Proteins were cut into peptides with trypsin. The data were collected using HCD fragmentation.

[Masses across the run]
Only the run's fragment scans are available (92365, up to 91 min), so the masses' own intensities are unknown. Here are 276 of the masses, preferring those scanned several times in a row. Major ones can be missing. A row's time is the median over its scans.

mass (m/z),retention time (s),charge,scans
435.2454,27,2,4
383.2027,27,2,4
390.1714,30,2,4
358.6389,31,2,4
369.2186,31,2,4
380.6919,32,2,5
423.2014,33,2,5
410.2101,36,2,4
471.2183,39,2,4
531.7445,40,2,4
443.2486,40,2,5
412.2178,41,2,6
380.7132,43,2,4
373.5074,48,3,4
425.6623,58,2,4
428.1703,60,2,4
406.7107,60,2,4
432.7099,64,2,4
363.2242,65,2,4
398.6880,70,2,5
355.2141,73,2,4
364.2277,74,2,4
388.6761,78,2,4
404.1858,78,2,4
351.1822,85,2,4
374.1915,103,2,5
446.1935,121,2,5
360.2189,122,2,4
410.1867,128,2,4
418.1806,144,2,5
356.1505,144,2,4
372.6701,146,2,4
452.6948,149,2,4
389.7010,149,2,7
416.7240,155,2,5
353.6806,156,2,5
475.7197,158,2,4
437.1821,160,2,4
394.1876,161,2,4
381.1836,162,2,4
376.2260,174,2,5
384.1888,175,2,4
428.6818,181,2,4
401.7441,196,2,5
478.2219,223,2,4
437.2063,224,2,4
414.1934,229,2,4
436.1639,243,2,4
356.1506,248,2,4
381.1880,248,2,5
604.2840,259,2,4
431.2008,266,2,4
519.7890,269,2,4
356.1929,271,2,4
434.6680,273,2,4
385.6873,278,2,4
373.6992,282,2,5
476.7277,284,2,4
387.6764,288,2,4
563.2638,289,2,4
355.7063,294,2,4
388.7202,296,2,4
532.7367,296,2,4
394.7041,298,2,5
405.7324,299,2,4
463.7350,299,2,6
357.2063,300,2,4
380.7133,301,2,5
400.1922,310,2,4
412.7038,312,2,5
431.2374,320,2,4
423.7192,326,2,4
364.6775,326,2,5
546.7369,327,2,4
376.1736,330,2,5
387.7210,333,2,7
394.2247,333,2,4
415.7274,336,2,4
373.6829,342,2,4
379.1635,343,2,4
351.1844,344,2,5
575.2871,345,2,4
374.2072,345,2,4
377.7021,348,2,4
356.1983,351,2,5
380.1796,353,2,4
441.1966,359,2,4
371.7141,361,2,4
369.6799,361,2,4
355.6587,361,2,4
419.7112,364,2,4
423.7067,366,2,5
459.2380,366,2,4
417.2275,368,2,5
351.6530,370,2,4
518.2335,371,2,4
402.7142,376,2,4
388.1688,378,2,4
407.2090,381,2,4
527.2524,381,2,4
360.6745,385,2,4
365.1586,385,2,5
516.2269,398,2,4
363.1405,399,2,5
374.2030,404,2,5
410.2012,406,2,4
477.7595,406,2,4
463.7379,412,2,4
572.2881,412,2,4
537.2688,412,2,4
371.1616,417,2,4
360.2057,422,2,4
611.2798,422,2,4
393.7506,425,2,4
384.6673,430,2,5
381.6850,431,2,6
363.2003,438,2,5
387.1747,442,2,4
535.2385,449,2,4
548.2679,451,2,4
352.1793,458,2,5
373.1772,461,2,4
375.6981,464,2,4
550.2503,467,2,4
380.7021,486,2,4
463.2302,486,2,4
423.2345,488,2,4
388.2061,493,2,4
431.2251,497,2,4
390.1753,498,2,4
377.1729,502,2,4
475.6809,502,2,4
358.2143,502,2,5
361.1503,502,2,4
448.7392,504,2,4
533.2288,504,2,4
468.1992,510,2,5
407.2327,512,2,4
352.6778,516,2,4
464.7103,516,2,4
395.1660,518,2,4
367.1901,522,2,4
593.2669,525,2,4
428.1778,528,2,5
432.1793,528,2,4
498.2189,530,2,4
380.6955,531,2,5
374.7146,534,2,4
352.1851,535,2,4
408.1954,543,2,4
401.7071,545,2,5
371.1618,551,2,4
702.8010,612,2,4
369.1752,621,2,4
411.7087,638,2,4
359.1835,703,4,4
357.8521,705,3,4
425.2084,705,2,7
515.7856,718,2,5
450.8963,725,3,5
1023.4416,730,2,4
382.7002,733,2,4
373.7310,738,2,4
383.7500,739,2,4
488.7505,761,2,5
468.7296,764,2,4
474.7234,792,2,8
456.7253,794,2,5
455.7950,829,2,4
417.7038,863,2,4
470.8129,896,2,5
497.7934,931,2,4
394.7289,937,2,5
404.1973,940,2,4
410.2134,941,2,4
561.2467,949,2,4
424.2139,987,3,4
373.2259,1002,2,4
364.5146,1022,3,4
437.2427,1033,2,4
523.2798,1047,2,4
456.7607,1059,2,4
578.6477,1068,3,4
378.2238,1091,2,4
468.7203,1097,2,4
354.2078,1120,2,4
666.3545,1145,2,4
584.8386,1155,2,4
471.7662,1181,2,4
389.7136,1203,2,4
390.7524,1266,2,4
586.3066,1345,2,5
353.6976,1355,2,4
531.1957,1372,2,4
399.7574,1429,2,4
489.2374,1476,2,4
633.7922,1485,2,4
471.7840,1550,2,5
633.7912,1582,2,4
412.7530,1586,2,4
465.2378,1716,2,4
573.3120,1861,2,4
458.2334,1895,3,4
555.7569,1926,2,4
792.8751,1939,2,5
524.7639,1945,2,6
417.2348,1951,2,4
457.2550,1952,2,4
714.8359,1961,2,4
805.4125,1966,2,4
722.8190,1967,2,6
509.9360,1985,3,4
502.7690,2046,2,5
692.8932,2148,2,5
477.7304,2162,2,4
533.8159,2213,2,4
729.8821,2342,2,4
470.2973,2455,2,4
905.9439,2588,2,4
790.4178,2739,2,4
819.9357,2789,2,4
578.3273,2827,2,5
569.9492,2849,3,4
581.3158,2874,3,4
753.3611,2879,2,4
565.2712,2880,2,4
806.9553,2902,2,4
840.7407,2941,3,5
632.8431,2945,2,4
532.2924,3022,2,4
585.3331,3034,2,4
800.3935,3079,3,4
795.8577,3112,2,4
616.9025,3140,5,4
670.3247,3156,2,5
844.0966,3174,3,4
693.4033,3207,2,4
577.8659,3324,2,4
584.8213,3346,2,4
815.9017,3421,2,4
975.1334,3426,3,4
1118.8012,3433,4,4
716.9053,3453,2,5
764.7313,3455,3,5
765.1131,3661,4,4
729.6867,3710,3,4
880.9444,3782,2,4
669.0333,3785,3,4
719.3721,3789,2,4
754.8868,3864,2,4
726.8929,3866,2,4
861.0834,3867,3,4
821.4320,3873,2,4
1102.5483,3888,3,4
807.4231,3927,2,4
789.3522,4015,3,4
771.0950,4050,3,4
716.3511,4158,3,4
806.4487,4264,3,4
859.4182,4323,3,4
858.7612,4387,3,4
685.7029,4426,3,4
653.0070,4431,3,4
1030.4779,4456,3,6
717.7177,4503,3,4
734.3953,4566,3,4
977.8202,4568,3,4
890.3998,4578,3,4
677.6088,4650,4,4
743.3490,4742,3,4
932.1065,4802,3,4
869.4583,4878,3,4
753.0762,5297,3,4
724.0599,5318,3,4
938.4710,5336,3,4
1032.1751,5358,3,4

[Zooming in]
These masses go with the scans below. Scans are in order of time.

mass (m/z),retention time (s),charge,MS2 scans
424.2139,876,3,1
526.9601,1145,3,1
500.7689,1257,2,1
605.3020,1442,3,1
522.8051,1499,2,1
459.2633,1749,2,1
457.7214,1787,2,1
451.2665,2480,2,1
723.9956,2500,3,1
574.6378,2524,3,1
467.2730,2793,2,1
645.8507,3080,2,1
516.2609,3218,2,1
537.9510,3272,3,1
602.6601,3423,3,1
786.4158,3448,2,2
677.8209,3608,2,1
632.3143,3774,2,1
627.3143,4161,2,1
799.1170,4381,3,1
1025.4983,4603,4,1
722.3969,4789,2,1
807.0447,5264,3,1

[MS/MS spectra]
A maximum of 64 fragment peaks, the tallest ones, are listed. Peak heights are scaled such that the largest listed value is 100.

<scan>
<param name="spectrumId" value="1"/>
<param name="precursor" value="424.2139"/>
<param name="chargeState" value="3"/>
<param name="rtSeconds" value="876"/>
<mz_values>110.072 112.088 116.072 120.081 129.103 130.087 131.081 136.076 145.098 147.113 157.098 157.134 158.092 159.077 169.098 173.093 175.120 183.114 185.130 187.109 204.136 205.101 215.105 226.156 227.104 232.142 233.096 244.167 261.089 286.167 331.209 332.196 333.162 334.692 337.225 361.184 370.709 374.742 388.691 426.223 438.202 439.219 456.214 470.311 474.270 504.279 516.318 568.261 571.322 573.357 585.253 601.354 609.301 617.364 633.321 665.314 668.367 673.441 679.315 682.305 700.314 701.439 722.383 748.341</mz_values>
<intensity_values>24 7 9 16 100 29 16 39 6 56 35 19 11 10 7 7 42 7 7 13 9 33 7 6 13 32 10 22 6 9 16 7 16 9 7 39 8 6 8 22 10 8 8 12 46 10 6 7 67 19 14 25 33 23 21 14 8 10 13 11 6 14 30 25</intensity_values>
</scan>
Peaks accounted for:
* 175.120 = y1+ +R
* 232.142 = y2+ +G
* 361.184 = y3+ +E
* 474.270 = y4+ +L
* 571.322 = y5+ +P
* 286.167 = y5++
* 334.692 = y6++ +P
* 700.314 = b6+
* 158.092 = y1-NH3+
* 456.214 = b4-H2O+
* 585.253 = b5-H2O+
* 682.305 = b6-H2O+
* 112.088 = immonium R-NH3
Peptide call: EDKTEPPLEGR
Assignment confidence: secure, 99%

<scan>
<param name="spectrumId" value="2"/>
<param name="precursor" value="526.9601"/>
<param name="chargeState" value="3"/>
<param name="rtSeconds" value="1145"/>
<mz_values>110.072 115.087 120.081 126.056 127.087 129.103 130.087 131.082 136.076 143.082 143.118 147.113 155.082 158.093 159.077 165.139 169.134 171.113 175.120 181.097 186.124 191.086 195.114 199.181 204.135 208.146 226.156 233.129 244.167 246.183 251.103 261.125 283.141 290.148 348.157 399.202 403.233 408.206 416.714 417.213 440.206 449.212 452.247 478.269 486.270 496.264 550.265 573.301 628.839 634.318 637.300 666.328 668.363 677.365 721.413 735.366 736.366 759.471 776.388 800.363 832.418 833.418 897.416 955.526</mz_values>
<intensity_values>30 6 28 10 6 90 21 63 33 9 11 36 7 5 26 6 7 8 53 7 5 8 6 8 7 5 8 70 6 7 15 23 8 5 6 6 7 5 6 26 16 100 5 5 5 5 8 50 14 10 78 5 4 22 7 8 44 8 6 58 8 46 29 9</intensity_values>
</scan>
Peaks accounted for:
* 147.113 = y1+ +K
* 246.183 = y2+ +V
* 955.526 = y9+
* 478.269 = y9++
* 628.839 = y12++ +PGF
* 677.365 = y13++ +P
* 226.156 = b2+ +KP
* 721.413 = b7+
* 129.103 = y1-H2O+
* 130.087 = y1-NH3+
* 668.363 = y13-H2O++
* 208.146 = b2-H2O+
* 403.233 = b4-NH3+
* 399.202 = int(PPGF)
* 110.072 = immonium H
* 120.081 = immonium F
Peptide call: KPPPGFPHTSVTSVK
Assignment confidence: secure, 99%

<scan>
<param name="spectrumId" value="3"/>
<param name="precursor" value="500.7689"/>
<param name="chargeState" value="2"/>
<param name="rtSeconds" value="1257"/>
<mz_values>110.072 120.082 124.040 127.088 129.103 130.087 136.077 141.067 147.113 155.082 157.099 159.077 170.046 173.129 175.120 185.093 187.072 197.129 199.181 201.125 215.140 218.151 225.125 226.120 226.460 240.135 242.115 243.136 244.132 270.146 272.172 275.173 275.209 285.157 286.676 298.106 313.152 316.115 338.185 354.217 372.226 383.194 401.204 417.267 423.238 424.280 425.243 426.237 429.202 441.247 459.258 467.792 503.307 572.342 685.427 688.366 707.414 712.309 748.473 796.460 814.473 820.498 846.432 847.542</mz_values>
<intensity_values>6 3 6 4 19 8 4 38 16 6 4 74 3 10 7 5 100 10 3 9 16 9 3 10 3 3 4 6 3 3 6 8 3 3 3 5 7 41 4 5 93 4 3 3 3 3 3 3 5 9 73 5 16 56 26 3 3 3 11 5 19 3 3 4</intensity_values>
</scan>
Peaks accounted for:
* 147.113 = y1+ +K
* 218.151 = y2+ +A
* 275.173 = y3+ +G
* 372.226 = y4+ +P
* 459.258 = y5+ +S
* 572.342 = y6+ +I
* 286.676 = y6++
* 685.427 = y7+ +I
* 814.473 = y8+ +E
* 187.072 = b2+ +GE
* 316.115 = b3+ +E
* 429.202 = b4+ +I
* 129.103 = y1-H2O+
* 130.087 = y1-NH3+
* 201.125 = y2-NH3+
* 354.217 = y4-H2O+
* 441.247 = y5-H2O+
* 796.460 = y8-H2O+
* 298.106 = b3-H2O+
* 159.077 = a2+
* 401.204 = a4+
* 127.088 = int(PG-CO)
* 155.082 = int(PG)
* 157.099 = int(SP-CO)
* 185.093 = int(SP)
* 215.140 = int(EI-CO)
* 225.125 = int(EI-H2O)
* 226.120 = int(PGA)
* 242.115 = int(SPG)
* 243.136 = int(EI)
* 313.152 = int(SPGA)
Peptide call: GEEIISPGAK
Assignment confidence: secure, 99%

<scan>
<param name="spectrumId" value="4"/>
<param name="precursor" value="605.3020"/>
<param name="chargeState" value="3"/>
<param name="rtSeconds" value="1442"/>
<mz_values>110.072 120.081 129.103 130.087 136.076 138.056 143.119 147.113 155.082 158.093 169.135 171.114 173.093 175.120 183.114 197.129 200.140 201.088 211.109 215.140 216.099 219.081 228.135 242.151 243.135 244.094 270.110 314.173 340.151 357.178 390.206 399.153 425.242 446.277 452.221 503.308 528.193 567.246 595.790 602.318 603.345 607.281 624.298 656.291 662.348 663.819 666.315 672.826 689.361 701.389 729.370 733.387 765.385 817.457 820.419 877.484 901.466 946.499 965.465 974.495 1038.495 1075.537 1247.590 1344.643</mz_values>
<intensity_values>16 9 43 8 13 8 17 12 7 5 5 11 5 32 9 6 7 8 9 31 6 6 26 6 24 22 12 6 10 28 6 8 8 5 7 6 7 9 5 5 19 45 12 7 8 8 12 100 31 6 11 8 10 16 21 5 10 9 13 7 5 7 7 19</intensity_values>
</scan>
Peaks accounted for:
* 175.120 = y1+ +R
* 689.361 = y6+
* 817.457 = y7+ +K
* 946.499 = y8+ +E
* 1075.537 = y9+ +E
* 595.790 = y10++ +D
* 1247.590 = y11+ +G
* 624.298 = y11++
* 1344.643 = y12+ +P
* 672.826 = y12++
* 729.370 = y13++ +L
* 228.135 = b2+ +IN
* 357.178 = b3+ +E
* 158.093 = y1-NH3+
* 663.819 = y12-H2O++
* 211.109 = b2-NH3+
* 340.151 = b3-NH3+
* 200.140 = a2+
* 155.082 = int(PG)
* 215.140 = int(EL-CO)
* 216.099 = int(SQ)
* 243.135 = int(EL)
* 244.094 = int(NE)
* 270.110 = int(PGD)
* 399.153 = int(PGDE)
* 528.193 = int(PGDEE)
* 656.291 = int(PGDEEK)
Peptide call: INELPGDEEKGEISQR
Assignment confidence: secure, 99%

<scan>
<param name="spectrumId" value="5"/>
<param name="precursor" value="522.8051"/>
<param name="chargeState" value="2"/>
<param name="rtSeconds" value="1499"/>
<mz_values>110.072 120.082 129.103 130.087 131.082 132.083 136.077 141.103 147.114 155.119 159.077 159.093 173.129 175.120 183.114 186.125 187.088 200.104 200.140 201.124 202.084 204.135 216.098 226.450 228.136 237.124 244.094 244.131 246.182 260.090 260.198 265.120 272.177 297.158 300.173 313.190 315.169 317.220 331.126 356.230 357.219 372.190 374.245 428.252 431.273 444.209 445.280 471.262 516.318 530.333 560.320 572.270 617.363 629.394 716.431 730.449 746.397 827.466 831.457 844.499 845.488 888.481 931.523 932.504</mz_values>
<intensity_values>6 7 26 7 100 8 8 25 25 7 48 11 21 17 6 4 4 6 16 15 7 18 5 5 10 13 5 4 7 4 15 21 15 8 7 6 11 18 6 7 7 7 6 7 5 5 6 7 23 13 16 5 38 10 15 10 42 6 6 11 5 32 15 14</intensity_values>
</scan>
Peaks accounted for:
* 147.114 = y1+ +K
* 246.182 = y2+ +V
* 374.245 = y3+ +Q
* 530.333 = y5+ +GV
* 617.363 = y6+ +S
* 730.449 = y7+ +L
* 844.499 = y8+ +N
* 931.523 = y9+ +S
* 201.124 = b2+ +LS
* 315.169 = b3+ +N
* 428.252 = b4+ +L
* 129.103 = y1-H2O+
* 130.087 = y1-NH3+
* 356.230 = y3-H2O+
* 357.219 = y3-NH3+
* 827.466 = y8-NH3+
* 183.114 = b2-H2O+
* 297.158 = b3-H2O+
* 173.129 = a2+
* 244.131 = int(SGV)
* 372.190 = int(NLSG)
Peptide call: LSNLSGVQVK
Assignment confidence: secure, 99%

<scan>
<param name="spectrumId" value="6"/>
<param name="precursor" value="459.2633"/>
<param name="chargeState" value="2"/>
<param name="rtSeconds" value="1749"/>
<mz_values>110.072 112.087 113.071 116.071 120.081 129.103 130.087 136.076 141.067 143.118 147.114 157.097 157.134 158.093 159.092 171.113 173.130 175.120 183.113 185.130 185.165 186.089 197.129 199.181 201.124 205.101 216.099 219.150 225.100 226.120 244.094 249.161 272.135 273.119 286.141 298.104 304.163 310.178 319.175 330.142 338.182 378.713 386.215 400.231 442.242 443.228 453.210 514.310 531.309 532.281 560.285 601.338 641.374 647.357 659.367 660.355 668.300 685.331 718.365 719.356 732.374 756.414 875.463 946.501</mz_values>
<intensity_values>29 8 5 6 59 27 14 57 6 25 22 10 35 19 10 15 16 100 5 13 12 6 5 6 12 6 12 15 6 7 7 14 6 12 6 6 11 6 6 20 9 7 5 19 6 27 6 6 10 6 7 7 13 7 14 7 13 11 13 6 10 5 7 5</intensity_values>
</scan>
Peaks accounted for:
* 175.120 = y1+ +R
* 400.231 = y4+ +PAG
* 641.374 = y6+ +QI
* 158.093 = y1-NH3+
* 249.161 = a2+
* 226.120 = int(PAG)
* 112.087 = immonium R-NH3
* 136.076 = immonium Y
Peptide call: YLQIPAGR
Assignment confidence: probable, 90%

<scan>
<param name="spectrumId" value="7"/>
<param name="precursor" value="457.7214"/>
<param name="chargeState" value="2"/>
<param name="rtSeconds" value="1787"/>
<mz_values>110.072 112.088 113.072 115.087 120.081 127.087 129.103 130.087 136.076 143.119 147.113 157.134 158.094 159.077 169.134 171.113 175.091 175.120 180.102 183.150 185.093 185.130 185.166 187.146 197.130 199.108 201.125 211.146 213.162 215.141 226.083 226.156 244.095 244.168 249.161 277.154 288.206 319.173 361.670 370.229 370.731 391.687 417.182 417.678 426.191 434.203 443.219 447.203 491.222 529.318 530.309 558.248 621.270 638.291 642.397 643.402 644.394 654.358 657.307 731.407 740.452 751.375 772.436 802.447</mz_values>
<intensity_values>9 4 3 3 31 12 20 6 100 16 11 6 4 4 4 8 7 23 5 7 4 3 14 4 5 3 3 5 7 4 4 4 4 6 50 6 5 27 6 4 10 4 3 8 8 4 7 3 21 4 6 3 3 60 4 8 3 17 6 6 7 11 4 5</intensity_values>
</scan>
Peaks accounted for:
* 175.120 = y1+ +R
* 319.173 = y3+ +GS
* 434.203 = y4+ +D
* 491.222 = y5+ +G
* 638.291 = y6+ +F
* 751.375 = y7+ +L
* 277.154 = b2+ +YL
* 158.094 = y1-NH3+
* 621.270 = y6-NH3+
* 249.161 = a2+
* 112.088 = immonium R-NH3
* 120.081 = immonium F
* 136.076 = immonium Y
Peptide call: YLFGDGSR
Assignment confidence: secure, 99%

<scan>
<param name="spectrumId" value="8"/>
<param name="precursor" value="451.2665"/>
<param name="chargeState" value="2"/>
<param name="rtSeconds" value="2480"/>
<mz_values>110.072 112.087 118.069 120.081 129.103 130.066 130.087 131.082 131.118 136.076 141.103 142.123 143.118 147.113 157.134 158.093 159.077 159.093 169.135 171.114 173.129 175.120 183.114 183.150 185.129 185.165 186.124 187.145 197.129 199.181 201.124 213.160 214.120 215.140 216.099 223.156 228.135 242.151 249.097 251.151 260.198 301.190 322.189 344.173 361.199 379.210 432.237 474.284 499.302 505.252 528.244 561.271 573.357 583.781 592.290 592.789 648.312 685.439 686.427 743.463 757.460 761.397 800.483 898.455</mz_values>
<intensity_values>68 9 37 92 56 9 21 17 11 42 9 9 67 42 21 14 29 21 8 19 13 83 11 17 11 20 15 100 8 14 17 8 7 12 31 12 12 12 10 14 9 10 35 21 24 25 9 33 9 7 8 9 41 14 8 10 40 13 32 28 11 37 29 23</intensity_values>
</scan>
Peaks accounted for:
* 175.120 = y1+ +R
* 361.199 = y2+ +W
* 474.284 = y3+ +I
* 573.357 = y4+ +V
* 743.463 = y6+ +GL
* 800.483 = y7+ +G
* 159.077 = b2+ +TG
* 216.099 = b3+ +G
* 158.093 = y1-NH3+
* 344.173 = y2-NH3+
* 131.082 = a2+
* 228.135 = int(GGL)
* 112.087 = immonium R-NH3
* 159.093 = immonium W
Peptide call: TGGLVIWR
Assignment confidence: secure, 99%

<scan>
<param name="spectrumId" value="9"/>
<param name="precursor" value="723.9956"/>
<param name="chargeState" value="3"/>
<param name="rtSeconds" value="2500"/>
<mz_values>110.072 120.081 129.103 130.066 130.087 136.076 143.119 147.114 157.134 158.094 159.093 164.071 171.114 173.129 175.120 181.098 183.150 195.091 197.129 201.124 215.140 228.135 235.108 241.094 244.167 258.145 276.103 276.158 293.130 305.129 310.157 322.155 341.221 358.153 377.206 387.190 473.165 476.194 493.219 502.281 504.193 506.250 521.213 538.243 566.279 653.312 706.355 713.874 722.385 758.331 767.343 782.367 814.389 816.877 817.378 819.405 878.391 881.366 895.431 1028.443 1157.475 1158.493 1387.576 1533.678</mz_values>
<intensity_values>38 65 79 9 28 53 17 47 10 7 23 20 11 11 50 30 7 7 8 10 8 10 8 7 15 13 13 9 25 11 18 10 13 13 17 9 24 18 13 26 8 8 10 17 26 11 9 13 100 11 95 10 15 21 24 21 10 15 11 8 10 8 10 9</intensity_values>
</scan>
Peaks accounted for:
* 147.114 = y1+ +K
* 276.158 = y2+ +E
* 201.124 = b2+ +TV
* 566.279 = b5+ +TYT
* 653.312 = b6+ +S
* 129.103 = y1-H2O+
* 130.087 = y1-NH3+
* 258.145 = y2-H2O+
* 130.066 = y2-NH3++
* 538.243 = y9-NH3++
* 173.129 = a2+
* 521.213 = int(LM(+15.99)EM)
* 120.081 = immonium F
* 136.076 = immonium Y
Peptide call: TVTYTSDYFPQLM(+15.99)EMAEK
Assignment confidence: favoured, 70%
Next best: TVTYTSDYFPQLMEM(+15.99)AEK - outside chance, 20%
The doubt is over which residue is modified.

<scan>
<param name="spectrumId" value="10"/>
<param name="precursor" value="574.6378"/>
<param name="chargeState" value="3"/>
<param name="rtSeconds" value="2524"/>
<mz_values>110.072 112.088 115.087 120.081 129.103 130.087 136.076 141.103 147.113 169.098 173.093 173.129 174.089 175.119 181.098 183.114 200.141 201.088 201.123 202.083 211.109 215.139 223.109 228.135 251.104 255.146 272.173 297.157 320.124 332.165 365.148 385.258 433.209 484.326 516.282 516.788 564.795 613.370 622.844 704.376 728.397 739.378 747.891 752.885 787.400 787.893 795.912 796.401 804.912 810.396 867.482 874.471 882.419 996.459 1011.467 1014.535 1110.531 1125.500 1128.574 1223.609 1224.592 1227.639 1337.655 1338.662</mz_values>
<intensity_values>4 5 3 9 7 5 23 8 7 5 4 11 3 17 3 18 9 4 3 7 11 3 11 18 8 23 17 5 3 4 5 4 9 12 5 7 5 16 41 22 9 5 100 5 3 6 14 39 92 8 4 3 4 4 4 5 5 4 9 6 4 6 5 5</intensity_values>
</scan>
Peaks accounted for:
* 175.119 = y1+ +R
* 272.173 = y2+ +P
* 385.258 = y3+ +L
* 484.326 = y4+ +V
* 613.370 = y5+ +E
* 728.397 = y6+ +D
* 622.844 = y10++
* 704.376 = y11++ +Y
* 747.891 = y12++ +S
* 804.912 = y13++ +N
* 228.135 = b2+ +IN
* 1337.655 = b11+
* 255.146 = y2-NH3+
* 1014.535 = y8-NH3+
* 564.795 = y9-NH3++
* 739.378 = y12-NH3++
* 795.912 = y13-H2O++
* 796.401 = y13-NH3++
* 211.109 = b2-NH3+
* 297.157 = b3-H2O+
* 200.141 = a2+
* 174.089 = int(NS-CO)
* 202.083 = int(NS)
* 223.109 = int(SY-CO)
* 251.104 = int(SY)
* 365.148 = int(NSY)
* 112.088 = immonium R-NH3
* 120.081 = immonium F
* 136.076 = immonium Y
* 1338.662 = b11+ M+1
Peptide call: INSYVNFRDEVLPR
Assignment confidence: secure, 99%

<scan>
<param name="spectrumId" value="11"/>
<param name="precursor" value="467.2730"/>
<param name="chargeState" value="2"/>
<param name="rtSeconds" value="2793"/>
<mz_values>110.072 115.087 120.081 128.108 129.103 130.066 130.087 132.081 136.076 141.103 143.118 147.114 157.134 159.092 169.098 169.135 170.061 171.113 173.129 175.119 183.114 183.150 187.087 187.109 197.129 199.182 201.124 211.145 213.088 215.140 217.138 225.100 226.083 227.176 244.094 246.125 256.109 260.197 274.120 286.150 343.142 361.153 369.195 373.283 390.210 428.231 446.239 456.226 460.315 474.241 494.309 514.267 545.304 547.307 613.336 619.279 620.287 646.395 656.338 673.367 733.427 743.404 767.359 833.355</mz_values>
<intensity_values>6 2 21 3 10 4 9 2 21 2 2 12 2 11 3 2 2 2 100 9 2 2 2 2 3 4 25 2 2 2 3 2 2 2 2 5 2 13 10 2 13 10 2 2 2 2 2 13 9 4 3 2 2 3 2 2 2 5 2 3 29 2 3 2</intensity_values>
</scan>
Peaks accounted for:
* 147.114 = y1+ +K
* 260.197 = y2+ +I
* 373.283 = y3+ +I
* 460.315 = y4+ +S
* 646.395 = y5+ +W
* 733.427 = y6+ +S
* 201.124 = b2+ +SL
* 474.241 = b4+ +SW
* 129.103 = y1-H2O+
* 130.087 = y1-NH3+
* 183.114 = b2-H2O+
* 456.226 = b4-H2O+
* 656.338 = b6-H2O+
* 173.129 = a2+
* 446.239 = a4+
* 199.182 = int(II-CO)
* 227.176 = int(II)
* 246.125 = int(SW-CO)
* 256.109 = int(SW-H2O)
* 274.120 = int(SW)
* 343.142 = int(SWS-H2O)
* 361.153 = int(SWS)
* 159.092 = immonium W
Peptide call: SLSWSIIK
Assignment confidence: secure, 99%

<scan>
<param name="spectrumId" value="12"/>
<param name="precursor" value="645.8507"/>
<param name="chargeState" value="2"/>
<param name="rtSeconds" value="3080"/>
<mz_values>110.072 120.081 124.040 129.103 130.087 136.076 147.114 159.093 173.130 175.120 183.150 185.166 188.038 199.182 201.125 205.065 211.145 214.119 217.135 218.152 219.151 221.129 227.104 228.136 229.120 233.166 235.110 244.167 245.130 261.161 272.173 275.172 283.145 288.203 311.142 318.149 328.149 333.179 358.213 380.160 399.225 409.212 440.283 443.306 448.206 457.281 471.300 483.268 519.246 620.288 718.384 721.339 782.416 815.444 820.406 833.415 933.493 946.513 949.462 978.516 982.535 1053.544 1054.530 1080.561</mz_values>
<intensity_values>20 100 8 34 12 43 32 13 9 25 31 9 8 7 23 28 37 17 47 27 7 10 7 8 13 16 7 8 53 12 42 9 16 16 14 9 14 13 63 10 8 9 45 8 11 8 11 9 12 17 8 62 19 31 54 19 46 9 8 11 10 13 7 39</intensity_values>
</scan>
Peaks accounted for:
* 147.114 = y1+ +K
* 218.152 = y2+ +A
* 333.179 = y3+ +D
* 448.206 = y4+ +D
* 519.246 = y5+ +A
* 620.288 = y6+ +T
* 721.339 = y7+ +T
* 820.406 = y8+ +V
* 933.493 = y9+ +L
* 1080.561 = y10+ +F
* 211.145 = b2+ +LP
* 358.213 = b3+ +F
* 471.300 = b4+ +L
* 129.103 = y1-H2O+
* 130.087 = y1-NH3+
* 201.125 = y2-NH3+
* 183.150 = a2+
* 443.306 = a4+
* 217.135 = int(PF-CO)
* 233.166 = int(FL-CO)
* 245.130 = int(PF)
* 261.161 = int(FL)
* 457.281 = int(PFLV)
* 120.081 = immonium F
Peptide call: LPFLVTTADDAK
Assignment confidence: secure, 99%

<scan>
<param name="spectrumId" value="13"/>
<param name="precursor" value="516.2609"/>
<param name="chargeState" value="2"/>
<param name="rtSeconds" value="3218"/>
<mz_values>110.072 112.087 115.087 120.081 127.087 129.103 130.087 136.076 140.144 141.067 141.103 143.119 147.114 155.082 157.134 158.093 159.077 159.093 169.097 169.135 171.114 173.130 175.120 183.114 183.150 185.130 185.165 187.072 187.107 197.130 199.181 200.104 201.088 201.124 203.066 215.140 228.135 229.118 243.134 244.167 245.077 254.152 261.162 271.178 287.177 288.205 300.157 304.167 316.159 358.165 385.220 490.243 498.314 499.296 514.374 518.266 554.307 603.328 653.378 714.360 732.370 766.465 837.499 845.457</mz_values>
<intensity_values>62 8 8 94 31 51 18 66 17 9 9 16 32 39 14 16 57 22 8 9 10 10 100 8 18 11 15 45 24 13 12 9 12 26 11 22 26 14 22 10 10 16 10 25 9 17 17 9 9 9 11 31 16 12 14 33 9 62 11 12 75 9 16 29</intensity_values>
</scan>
Peaks accounted for:
* 175.120 = y1+ +R
* 490.243 = y3+ +WE
* 603.328 = y4+ +L
* 732.370 = y5+ +E
* 845.457 = y6+ +L
* 187.072 = b2+ +DA
* 300.157 = b3+ +L
* 158.093 = y1-NH3+
* 714.360 = y5-H2O+
* 159.077 = a2+
* 112.087 = immonium R-NH3
* 159.093 = immonium W
Peptide call: DALELWER
Assignment confidence: secure, 99%
Likely co-fragmented peptide: GPVIDEVALVEHLR, charge 3, m/z 516.29; its peaks: b2+ 155.082, b3+ 254.152, y2+ 288.205, y4+ 554.307, y5+ 653.378, y6+ 766.465, y7+ 837.499

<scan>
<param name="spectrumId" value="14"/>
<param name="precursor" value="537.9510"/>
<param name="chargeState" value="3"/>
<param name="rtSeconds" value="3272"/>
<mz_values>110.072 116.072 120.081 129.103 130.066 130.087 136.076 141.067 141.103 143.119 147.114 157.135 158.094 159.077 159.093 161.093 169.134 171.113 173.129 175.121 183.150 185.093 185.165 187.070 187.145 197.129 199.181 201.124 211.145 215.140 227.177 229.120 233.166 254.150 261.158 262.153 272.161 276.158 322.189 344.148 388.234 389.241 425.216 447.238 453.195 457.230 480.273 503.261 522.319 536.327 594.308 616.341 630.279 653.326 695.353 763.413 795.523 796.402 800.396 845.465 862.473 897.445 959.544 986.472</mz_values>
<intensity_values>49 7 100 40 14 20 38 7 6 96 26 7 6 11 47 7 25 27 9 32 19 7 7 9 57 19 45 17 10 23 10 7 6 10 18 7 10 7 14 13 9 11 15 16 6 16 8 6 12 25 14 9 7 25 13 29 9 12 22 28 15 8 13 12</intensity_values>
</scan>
Peaks accounted for:
* 147.114 = y1+ +K
* 261.158 = y2+ +N
* 447.238 = y3+ +W
* 594.308 = y4+ +F
* 695.353 = y5+ +T
* 796.402 = y6+ +T
* 897.445 = y7+ +T
* 171.113 = b2+ +GI
* 272.161 = b3+ +T
* 129.103 = y1-H2O+
* 130.087 = y1-NH3+
* 254.150 = b3-H2O+
* 143.119 = a2+
* 120.081 = immonium F
* 159.093 = immonium W
Peptide call: GITITSAATTTFWNK
Assignment confidence: secure, 99%

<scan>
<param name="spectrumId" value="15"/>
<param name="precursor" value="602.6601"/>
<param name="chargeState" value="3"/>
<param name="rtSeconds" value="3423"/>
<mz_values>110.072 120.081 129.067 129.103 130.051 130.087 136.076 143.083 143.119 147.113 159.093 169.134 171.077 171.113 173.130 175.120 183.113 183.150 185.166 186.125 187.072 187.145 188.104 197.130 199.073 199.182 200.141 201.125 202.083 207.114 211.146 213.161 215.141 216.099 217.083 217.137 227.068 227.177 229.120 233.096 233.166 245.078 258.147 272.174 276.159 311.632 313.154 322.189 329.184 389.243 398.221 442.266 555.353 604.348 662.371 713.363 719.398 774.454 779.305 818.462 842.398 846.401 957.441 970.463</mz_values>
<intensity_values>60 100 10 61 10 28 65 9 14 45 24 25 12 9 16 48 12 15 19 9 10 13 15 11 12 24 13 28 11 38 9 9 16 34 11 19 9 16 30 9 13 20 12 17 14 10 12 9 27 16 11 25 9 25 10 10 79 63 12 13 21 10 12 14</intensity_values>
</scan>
Peaks accounted for:
* 147.113 = y1+ +K
* 276.159 = y2+ +E
* 389.243 = y3+ +I
* 662.371 = y6+ +SSV
* 719.398 = y7+ +G
* 818.462 = y8+ +V
* 216.099 = b2+ +NT
* 329.184 = b3+ +L
* 442.266 = b4+ +I
* 555.353 = b5+ +I
* 129.103 = y1-H2O+
* 130.087 = y1-NH3+
* 258.147 = y2-H2O+
* 199.073 = b2-NH3+
* 188.104 = a2+
Peptide call: NTLIIMTSNVGSSVIEK
Assignment confidence: uncertain, 50%
Next best: NTLLIMTSNVGSSVIEK - uncertain, 50%
These differ only by I and L, which have the same mass.

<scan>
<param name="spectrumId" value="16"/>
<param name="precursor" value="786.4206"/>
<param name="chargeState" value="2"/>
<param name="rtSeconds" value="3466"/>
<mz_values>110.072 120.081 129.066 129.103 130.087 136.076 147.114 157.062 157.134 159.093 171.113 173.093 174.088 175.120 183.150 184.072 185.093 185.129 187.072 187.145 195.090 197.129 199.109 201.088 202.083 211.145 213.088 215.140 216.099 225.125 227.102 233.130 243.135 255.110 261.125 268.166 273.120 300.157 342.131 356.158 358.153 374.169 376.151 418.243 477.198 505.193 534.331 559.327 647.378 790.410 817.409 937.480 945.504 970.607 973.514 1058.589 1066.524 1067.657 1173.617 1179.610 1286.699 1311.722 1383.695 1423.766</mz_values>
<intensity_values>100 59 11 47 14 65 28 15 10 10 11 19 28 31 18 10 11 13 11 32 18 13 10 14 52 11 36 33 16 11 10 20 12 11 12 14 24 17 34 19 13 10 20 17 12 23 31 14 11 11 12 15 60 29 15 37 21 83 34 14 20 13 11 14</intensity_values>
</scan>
Peaks accounted for:
* 147.114 = y1+ +K
* 647.378 = y6+
* 970.607 = y9+ +PLL
* 1067.657 = y10+ +P
* 534.331 = y10++
* 1311.722 = y12+ +DE
* 261.125 = b2+ +YP
* 376.151 = b3+ +D
* 505.193 = b4+ +E
* 129.103 = y1-H2O+
* 130.087 = y1-NH3+
* 233.130 = a2+
* 477.198 = a4+
* 342.131 = int(PDE)
* 136.076 = immonium Y
Peptide call: YPDEPPLLNVSSLK
Assignment confidence: probable, 90%

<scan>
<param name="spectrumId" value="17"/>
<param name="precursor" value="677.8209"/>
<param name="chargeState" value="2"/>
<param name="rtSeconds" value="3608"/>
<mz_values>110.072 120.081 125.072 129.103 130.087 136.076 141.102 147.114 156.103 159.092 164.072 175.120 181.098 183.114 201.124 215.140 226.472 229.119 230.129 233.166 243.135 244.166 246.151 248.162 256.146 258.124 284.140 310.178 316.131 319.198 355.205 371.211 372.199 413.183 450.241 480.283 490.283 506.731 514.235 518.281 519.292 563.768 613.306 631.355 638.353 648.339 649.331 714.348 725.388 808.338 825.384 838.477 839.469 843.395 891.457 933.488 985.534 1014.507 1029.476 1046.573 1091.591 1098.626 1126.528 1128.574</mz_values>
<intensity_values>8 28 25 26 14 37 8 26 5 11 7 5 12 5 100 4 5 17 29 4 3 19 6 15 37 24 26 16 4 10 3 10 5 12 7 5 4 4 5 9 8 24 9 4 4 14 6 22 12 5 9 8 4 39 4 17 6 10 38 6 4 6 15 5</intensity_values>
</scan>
Peaks accounted for:
* 147.114 = y1+ +K
* 248.162 = y2+ +T
* 319.198 = y3+ +A
* 450.241 = y4+ +M
* 613.306 = y5+ +Y
* 714.348 = y6+ +T
* 843.395 = y7+ +E
* 1029.476 = y8+ +W
* 1126.528 = y9+ +P
* 563.768 = y9++
* 229.119 = b2+ +DI
* 129.103 = y1-H2O+
* 130.087 = y1-NH3+
* 825.384 = y7-H2O+
* 506.731 = y8-NH3++
* 201.124 = a2+
* 256.146 = int(PW-CO)
* 284.140 = int(PW)
* 316.131 = int(WE)
* 413.183 = int(PWE)
* 514.235 = int(PWET)
* 808.338 = int(PWETYM)
* 136.076 = immonium Y
* 159.092 = immonium W
Peptide call: DIPWETYMATK
Assignment confidence: secure, 99%

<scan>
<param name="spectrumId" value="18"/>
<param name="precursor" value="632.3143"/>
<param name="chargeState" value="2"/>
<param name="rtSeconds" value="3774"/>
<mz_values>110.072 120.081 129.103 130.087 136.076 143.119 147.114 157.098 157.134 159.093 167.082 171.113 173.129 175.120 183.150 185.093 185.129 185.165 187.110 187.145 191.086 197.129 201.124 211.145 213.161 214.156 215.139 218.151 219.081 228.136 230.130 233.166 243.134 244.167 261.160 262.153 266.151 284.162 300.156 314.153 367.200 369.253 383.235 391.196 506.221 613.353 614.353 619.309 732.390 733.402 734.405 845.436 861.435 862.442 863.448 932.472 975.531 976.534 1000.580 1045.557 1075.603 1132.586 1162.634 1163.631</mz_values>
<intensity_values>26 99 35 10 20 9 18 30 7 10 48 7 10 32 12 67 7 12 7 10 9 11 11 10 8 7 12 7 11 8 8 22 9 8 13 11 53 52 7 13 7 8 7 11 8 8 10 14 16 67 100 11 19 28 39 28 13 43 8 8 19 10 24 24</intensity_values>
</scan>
Peaks accounted for:
* 175.120 = y1+ +R
* 262.153 = y2+ +S
* 391.196 = y3+ +E
* 506.221 = y4+ +D
* 619.309 = y5+ +L
* 732.390 = y6+ +L
* 861.435 = y7+ +E
* 932.472 = y8+ +A
* 1045.557 = y9+ +L
* 1132.586 = y10+ +S
* 219.081 = b2+ +MS
* 314.153 = b3-H2O+
* 191.086 = a2+
Peptide call: MSLAELLDESR
Assignment confidence: probable, 90%

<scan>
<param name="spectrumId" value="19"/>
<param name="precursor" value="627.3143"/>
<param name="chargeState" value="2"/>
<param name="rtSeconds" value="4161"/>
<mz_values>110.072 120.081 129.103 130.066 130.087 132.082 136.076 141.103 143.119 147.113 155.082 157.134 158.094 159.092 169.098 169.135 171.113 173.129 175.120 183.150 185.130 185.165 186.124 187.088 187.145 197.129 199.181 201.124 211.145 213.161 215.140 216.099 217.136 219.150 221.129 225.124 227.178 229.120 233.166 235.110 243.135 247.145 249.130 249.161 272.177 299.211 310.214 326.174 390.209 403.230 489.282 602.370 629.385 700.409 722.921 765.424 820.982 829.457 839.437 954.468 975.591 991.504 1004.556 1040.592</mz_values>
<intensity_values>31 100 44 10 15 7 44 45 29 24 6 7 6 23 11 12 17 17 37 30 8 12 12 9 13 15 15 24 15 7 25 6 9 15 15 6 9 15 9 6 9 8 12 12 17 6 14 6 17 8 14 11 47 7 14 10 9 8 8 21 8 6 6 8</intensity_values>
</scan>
Peaks accounted for:
* 147.113 = y1+ +K
* 839.437 = y7+
* 954.468 = y8+ +D
* 129.103 = y1-H2O+
* 130.087 = y1-NH3+
* 272.177 = a2+
* 120.081 = immonium F
* 159.092 = immonium W
Peptide call: LWDFSMDLVK
Assignment confidence: uncertain, 55%

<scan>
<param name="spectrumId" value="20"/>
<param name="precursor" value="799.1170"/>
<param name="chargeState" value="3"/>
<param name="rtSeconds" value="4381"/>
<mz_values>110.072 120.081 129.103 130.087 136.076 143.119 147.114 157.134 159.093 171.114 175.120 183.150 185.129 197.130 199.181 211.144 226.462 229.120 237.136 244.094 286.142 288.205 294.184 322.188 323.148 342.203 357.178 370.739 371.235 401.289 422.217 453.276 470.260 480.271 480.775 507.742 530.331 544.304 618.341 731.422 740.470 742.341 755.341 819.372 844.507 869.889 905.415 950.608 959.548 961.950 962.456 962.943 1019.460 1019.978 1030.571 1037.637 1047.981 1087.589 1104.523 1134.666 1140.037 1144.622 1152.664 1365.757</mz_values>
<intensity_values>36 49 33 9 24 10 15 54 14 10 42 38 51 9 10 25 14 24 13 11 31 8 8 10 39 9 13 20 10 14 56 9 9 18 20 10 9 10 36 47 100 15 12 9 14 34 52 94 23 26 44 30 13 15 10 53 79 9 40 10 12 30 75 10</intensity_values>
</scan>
Peaks accounted for:
* 175.120 = y1+ +R
* 288.205 = y2+ +L
* 401.289 = y3+ +L
* 530.331 = y4+ +E
* 740.470 = y6+ +PL
* 370.739 = y6++
* 950.608 = y8+ +PI
* 1037.637 = y9+ +S
* 1152.664 = y10+ +D
* 323.148 = b3+ +NAH
* 422.217 = b4+ +V
* 618.341 = b6+ +PV
* 731.422 = b7+ +I
* 844.507 = b8+ +L
* 959.548 = b9+ +D
* 480.271 = b9++
* 1030.571 = b10+ +A
* 1087.589 = b11+ +G
* 544.304 = b11++
* 1144.622 = b12+ +G
* 1134.666 = y10-H2O+
* 183.150 = int(PI-CO)
* 197.130 = int(VP)
* 211.144 = int(PI)
* 229.120 = int(LD)
* 237.136 = int(HV)
* 244.094 = int(DAG)
* 342.203 = int(ILD)
* 357.178 = int(LDAG)
* 453.276 = int(IPLE)
* 110.072 = immonium H
* 480.775 = b9++ M+1
Peptide call: NAHVPVILDAGGVDSPIPLELLR
Assignment confidence: secure, 99%

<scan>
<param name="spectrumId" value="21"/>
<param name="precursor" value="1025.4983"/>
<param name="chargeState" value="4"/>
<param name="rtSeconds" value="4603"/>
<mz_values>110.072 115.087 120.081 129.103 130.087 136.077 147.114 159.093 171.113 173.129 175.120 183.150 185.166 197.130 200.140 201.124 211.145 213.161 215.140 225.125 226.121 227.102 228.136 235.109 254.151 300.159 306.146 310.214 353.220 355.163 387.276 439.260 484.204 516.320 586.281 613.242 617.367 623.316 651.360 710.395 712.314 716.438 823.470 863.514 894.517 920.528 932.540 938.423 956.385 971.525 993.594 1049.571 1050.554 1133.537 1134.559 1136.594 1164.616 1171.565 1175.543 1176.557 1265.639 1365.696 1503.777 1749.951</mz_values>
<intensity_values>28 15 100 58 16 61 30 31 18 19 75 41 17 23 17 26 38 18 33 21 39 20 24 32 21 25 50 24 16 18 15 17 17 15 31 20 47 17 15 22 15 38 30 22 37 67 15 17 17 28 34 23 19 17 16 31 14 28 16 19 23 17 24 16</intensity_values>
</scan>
Peaks accounted for:
* 175.120 = y1+ +R
* 387.276 = y3+ +IV
* 516.320 = y4+ +E
* 617.367 = y5+ +T
* 716.438 = y6+ +V
* 863.514 = y7+ +F
* 920.528 = y8+ +G
* 1049.571 = y9+ +E
* 1136.594 = y10+ +S
* 1265.639 = y11+ +E
* 1175.543 = y20++
* 710.395 = b6+
* 823.470 = b7+ +L
* 894.517 = b8+ +A
* 993.594 = b9+ +V
* 1365.696 = b12+ +QED
* 1749.951 = b16+
* 226.121 = b4-NH3++
* 355.163 = int(PQE)
* 120.081 = immonium F
Peptide call: VRDPELLAVQEDLGTLPQEEEVEDEESEGFVTEIVR
Assignment confidence: probable, 90%

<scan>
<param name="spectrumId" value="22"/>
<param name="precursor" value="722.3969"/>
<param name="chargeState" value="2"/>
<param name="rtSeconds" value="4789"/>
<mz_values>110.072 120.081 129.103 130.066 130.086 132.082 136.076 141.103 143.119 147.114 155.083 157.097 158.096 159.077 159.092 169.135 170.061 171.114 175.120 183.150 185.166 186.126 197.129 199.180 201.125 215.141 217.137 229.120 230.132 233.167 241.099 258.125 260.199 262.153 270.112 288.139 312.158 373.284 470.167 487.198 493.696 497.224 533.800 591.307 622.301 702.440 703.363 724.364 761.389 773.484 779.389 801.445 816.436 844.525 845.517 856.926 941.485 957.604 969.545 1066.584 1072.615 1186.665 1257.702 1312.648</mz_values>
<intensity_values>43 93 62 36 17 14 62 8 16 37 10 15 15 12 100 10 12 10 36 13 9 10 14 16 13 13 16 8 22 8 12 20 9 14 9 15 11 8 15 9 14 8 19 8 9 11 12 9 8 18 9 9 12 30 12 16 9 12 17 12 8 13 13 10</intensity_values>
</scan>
Peaks accounted for:
* 147.114 = y1+ +K
* 260.199 = y2+ +L
* 373.284 = y3+ +L
* 702.440 = y6+ +SLE
* 773.484 = y7+ +A
* 844.525 = y8+ +A
* 957.604 = y9+ +L
* 1072.615 = y10+ +D
* 1186.665 = y11+ +N
* 1257.702 = y12+ +A
* 258.125 = b2+ +WA
* 487.198 = b4+ +ND
* 129.103 = y1-H2O+
* 130.086 = y1-NH3+
* 470.167 = b4-NH3+
* 230.132 = a2+
* 159.092 = immonium W
Peptide call: WANDLAASLELLK
Assignment confidence: secure, 99%

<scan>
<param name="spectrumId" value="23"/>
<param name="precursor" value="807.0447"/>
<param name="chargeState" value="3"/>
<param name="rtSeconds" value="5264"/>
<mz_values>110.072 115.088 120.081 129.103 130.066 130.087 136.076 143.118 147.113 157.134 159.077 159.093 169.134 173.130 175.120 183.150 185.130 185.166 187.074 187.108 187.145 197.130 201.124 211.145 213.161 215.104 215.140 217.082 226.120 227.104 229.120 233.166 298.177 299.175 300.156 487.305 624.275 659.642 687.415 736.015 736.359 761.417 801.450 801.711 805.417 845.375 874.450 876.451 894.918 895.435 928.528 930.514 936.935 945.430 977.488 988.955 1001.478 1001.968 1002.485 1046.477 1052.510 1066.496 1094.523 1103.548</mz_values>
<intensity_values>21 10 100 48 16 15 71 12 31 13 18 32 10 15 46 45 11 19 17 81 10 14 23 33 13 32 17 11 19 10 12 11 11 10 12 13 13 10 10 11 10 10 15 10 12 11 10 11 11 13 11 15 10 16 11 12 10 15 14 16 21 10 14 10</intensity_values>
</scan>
Peaks accounted for: no ion series assigned
Peptide call: unknown

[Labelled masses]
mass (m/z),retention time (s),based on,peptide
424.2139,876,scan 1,EDKTEPPLEGR
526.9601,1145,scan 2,KPPPGFPHTSVTSVK
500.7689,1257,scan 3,GEEIISPGAK
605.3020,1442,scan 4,INELPGDEEKGEISQR
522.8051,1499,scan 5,LSNLSGVQVK
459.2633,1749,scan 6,YLQIPAGR
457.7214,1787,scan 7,YLFGDGSR
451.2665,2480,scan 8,TGGLVIWR
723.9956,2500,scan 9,TVTYTSDYFPQLM(+15.99)EMAEK (site uncertain)
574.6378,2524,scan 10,INSYVNFRDEVLPR
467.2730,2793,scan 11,SLSWSIIK
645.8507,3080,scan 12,LPFLVTTADDAK
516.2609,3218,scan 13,DALELWER
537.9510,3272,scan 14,GITITSAATTTFWNK
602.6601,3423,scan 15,NTLIIMTSNVGSSVIEK (I or L uncertain)
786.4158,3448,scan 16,YPDEPPLLNVSSLK
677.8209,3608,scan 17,DIPWETYMATK
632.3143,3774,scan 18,MSLAELLDESR
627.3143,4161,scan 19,LWDFSMDLVK (uncertain)
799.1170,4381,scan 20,NAHVPVILDAGGVDSPIPLELLR
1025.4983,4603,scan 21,VRDPELLAVQEDLGTLPQEEEVEDEESEGFVTEIVR
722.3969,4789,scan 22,WANDLAASLELLK
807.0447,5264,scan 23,not assigned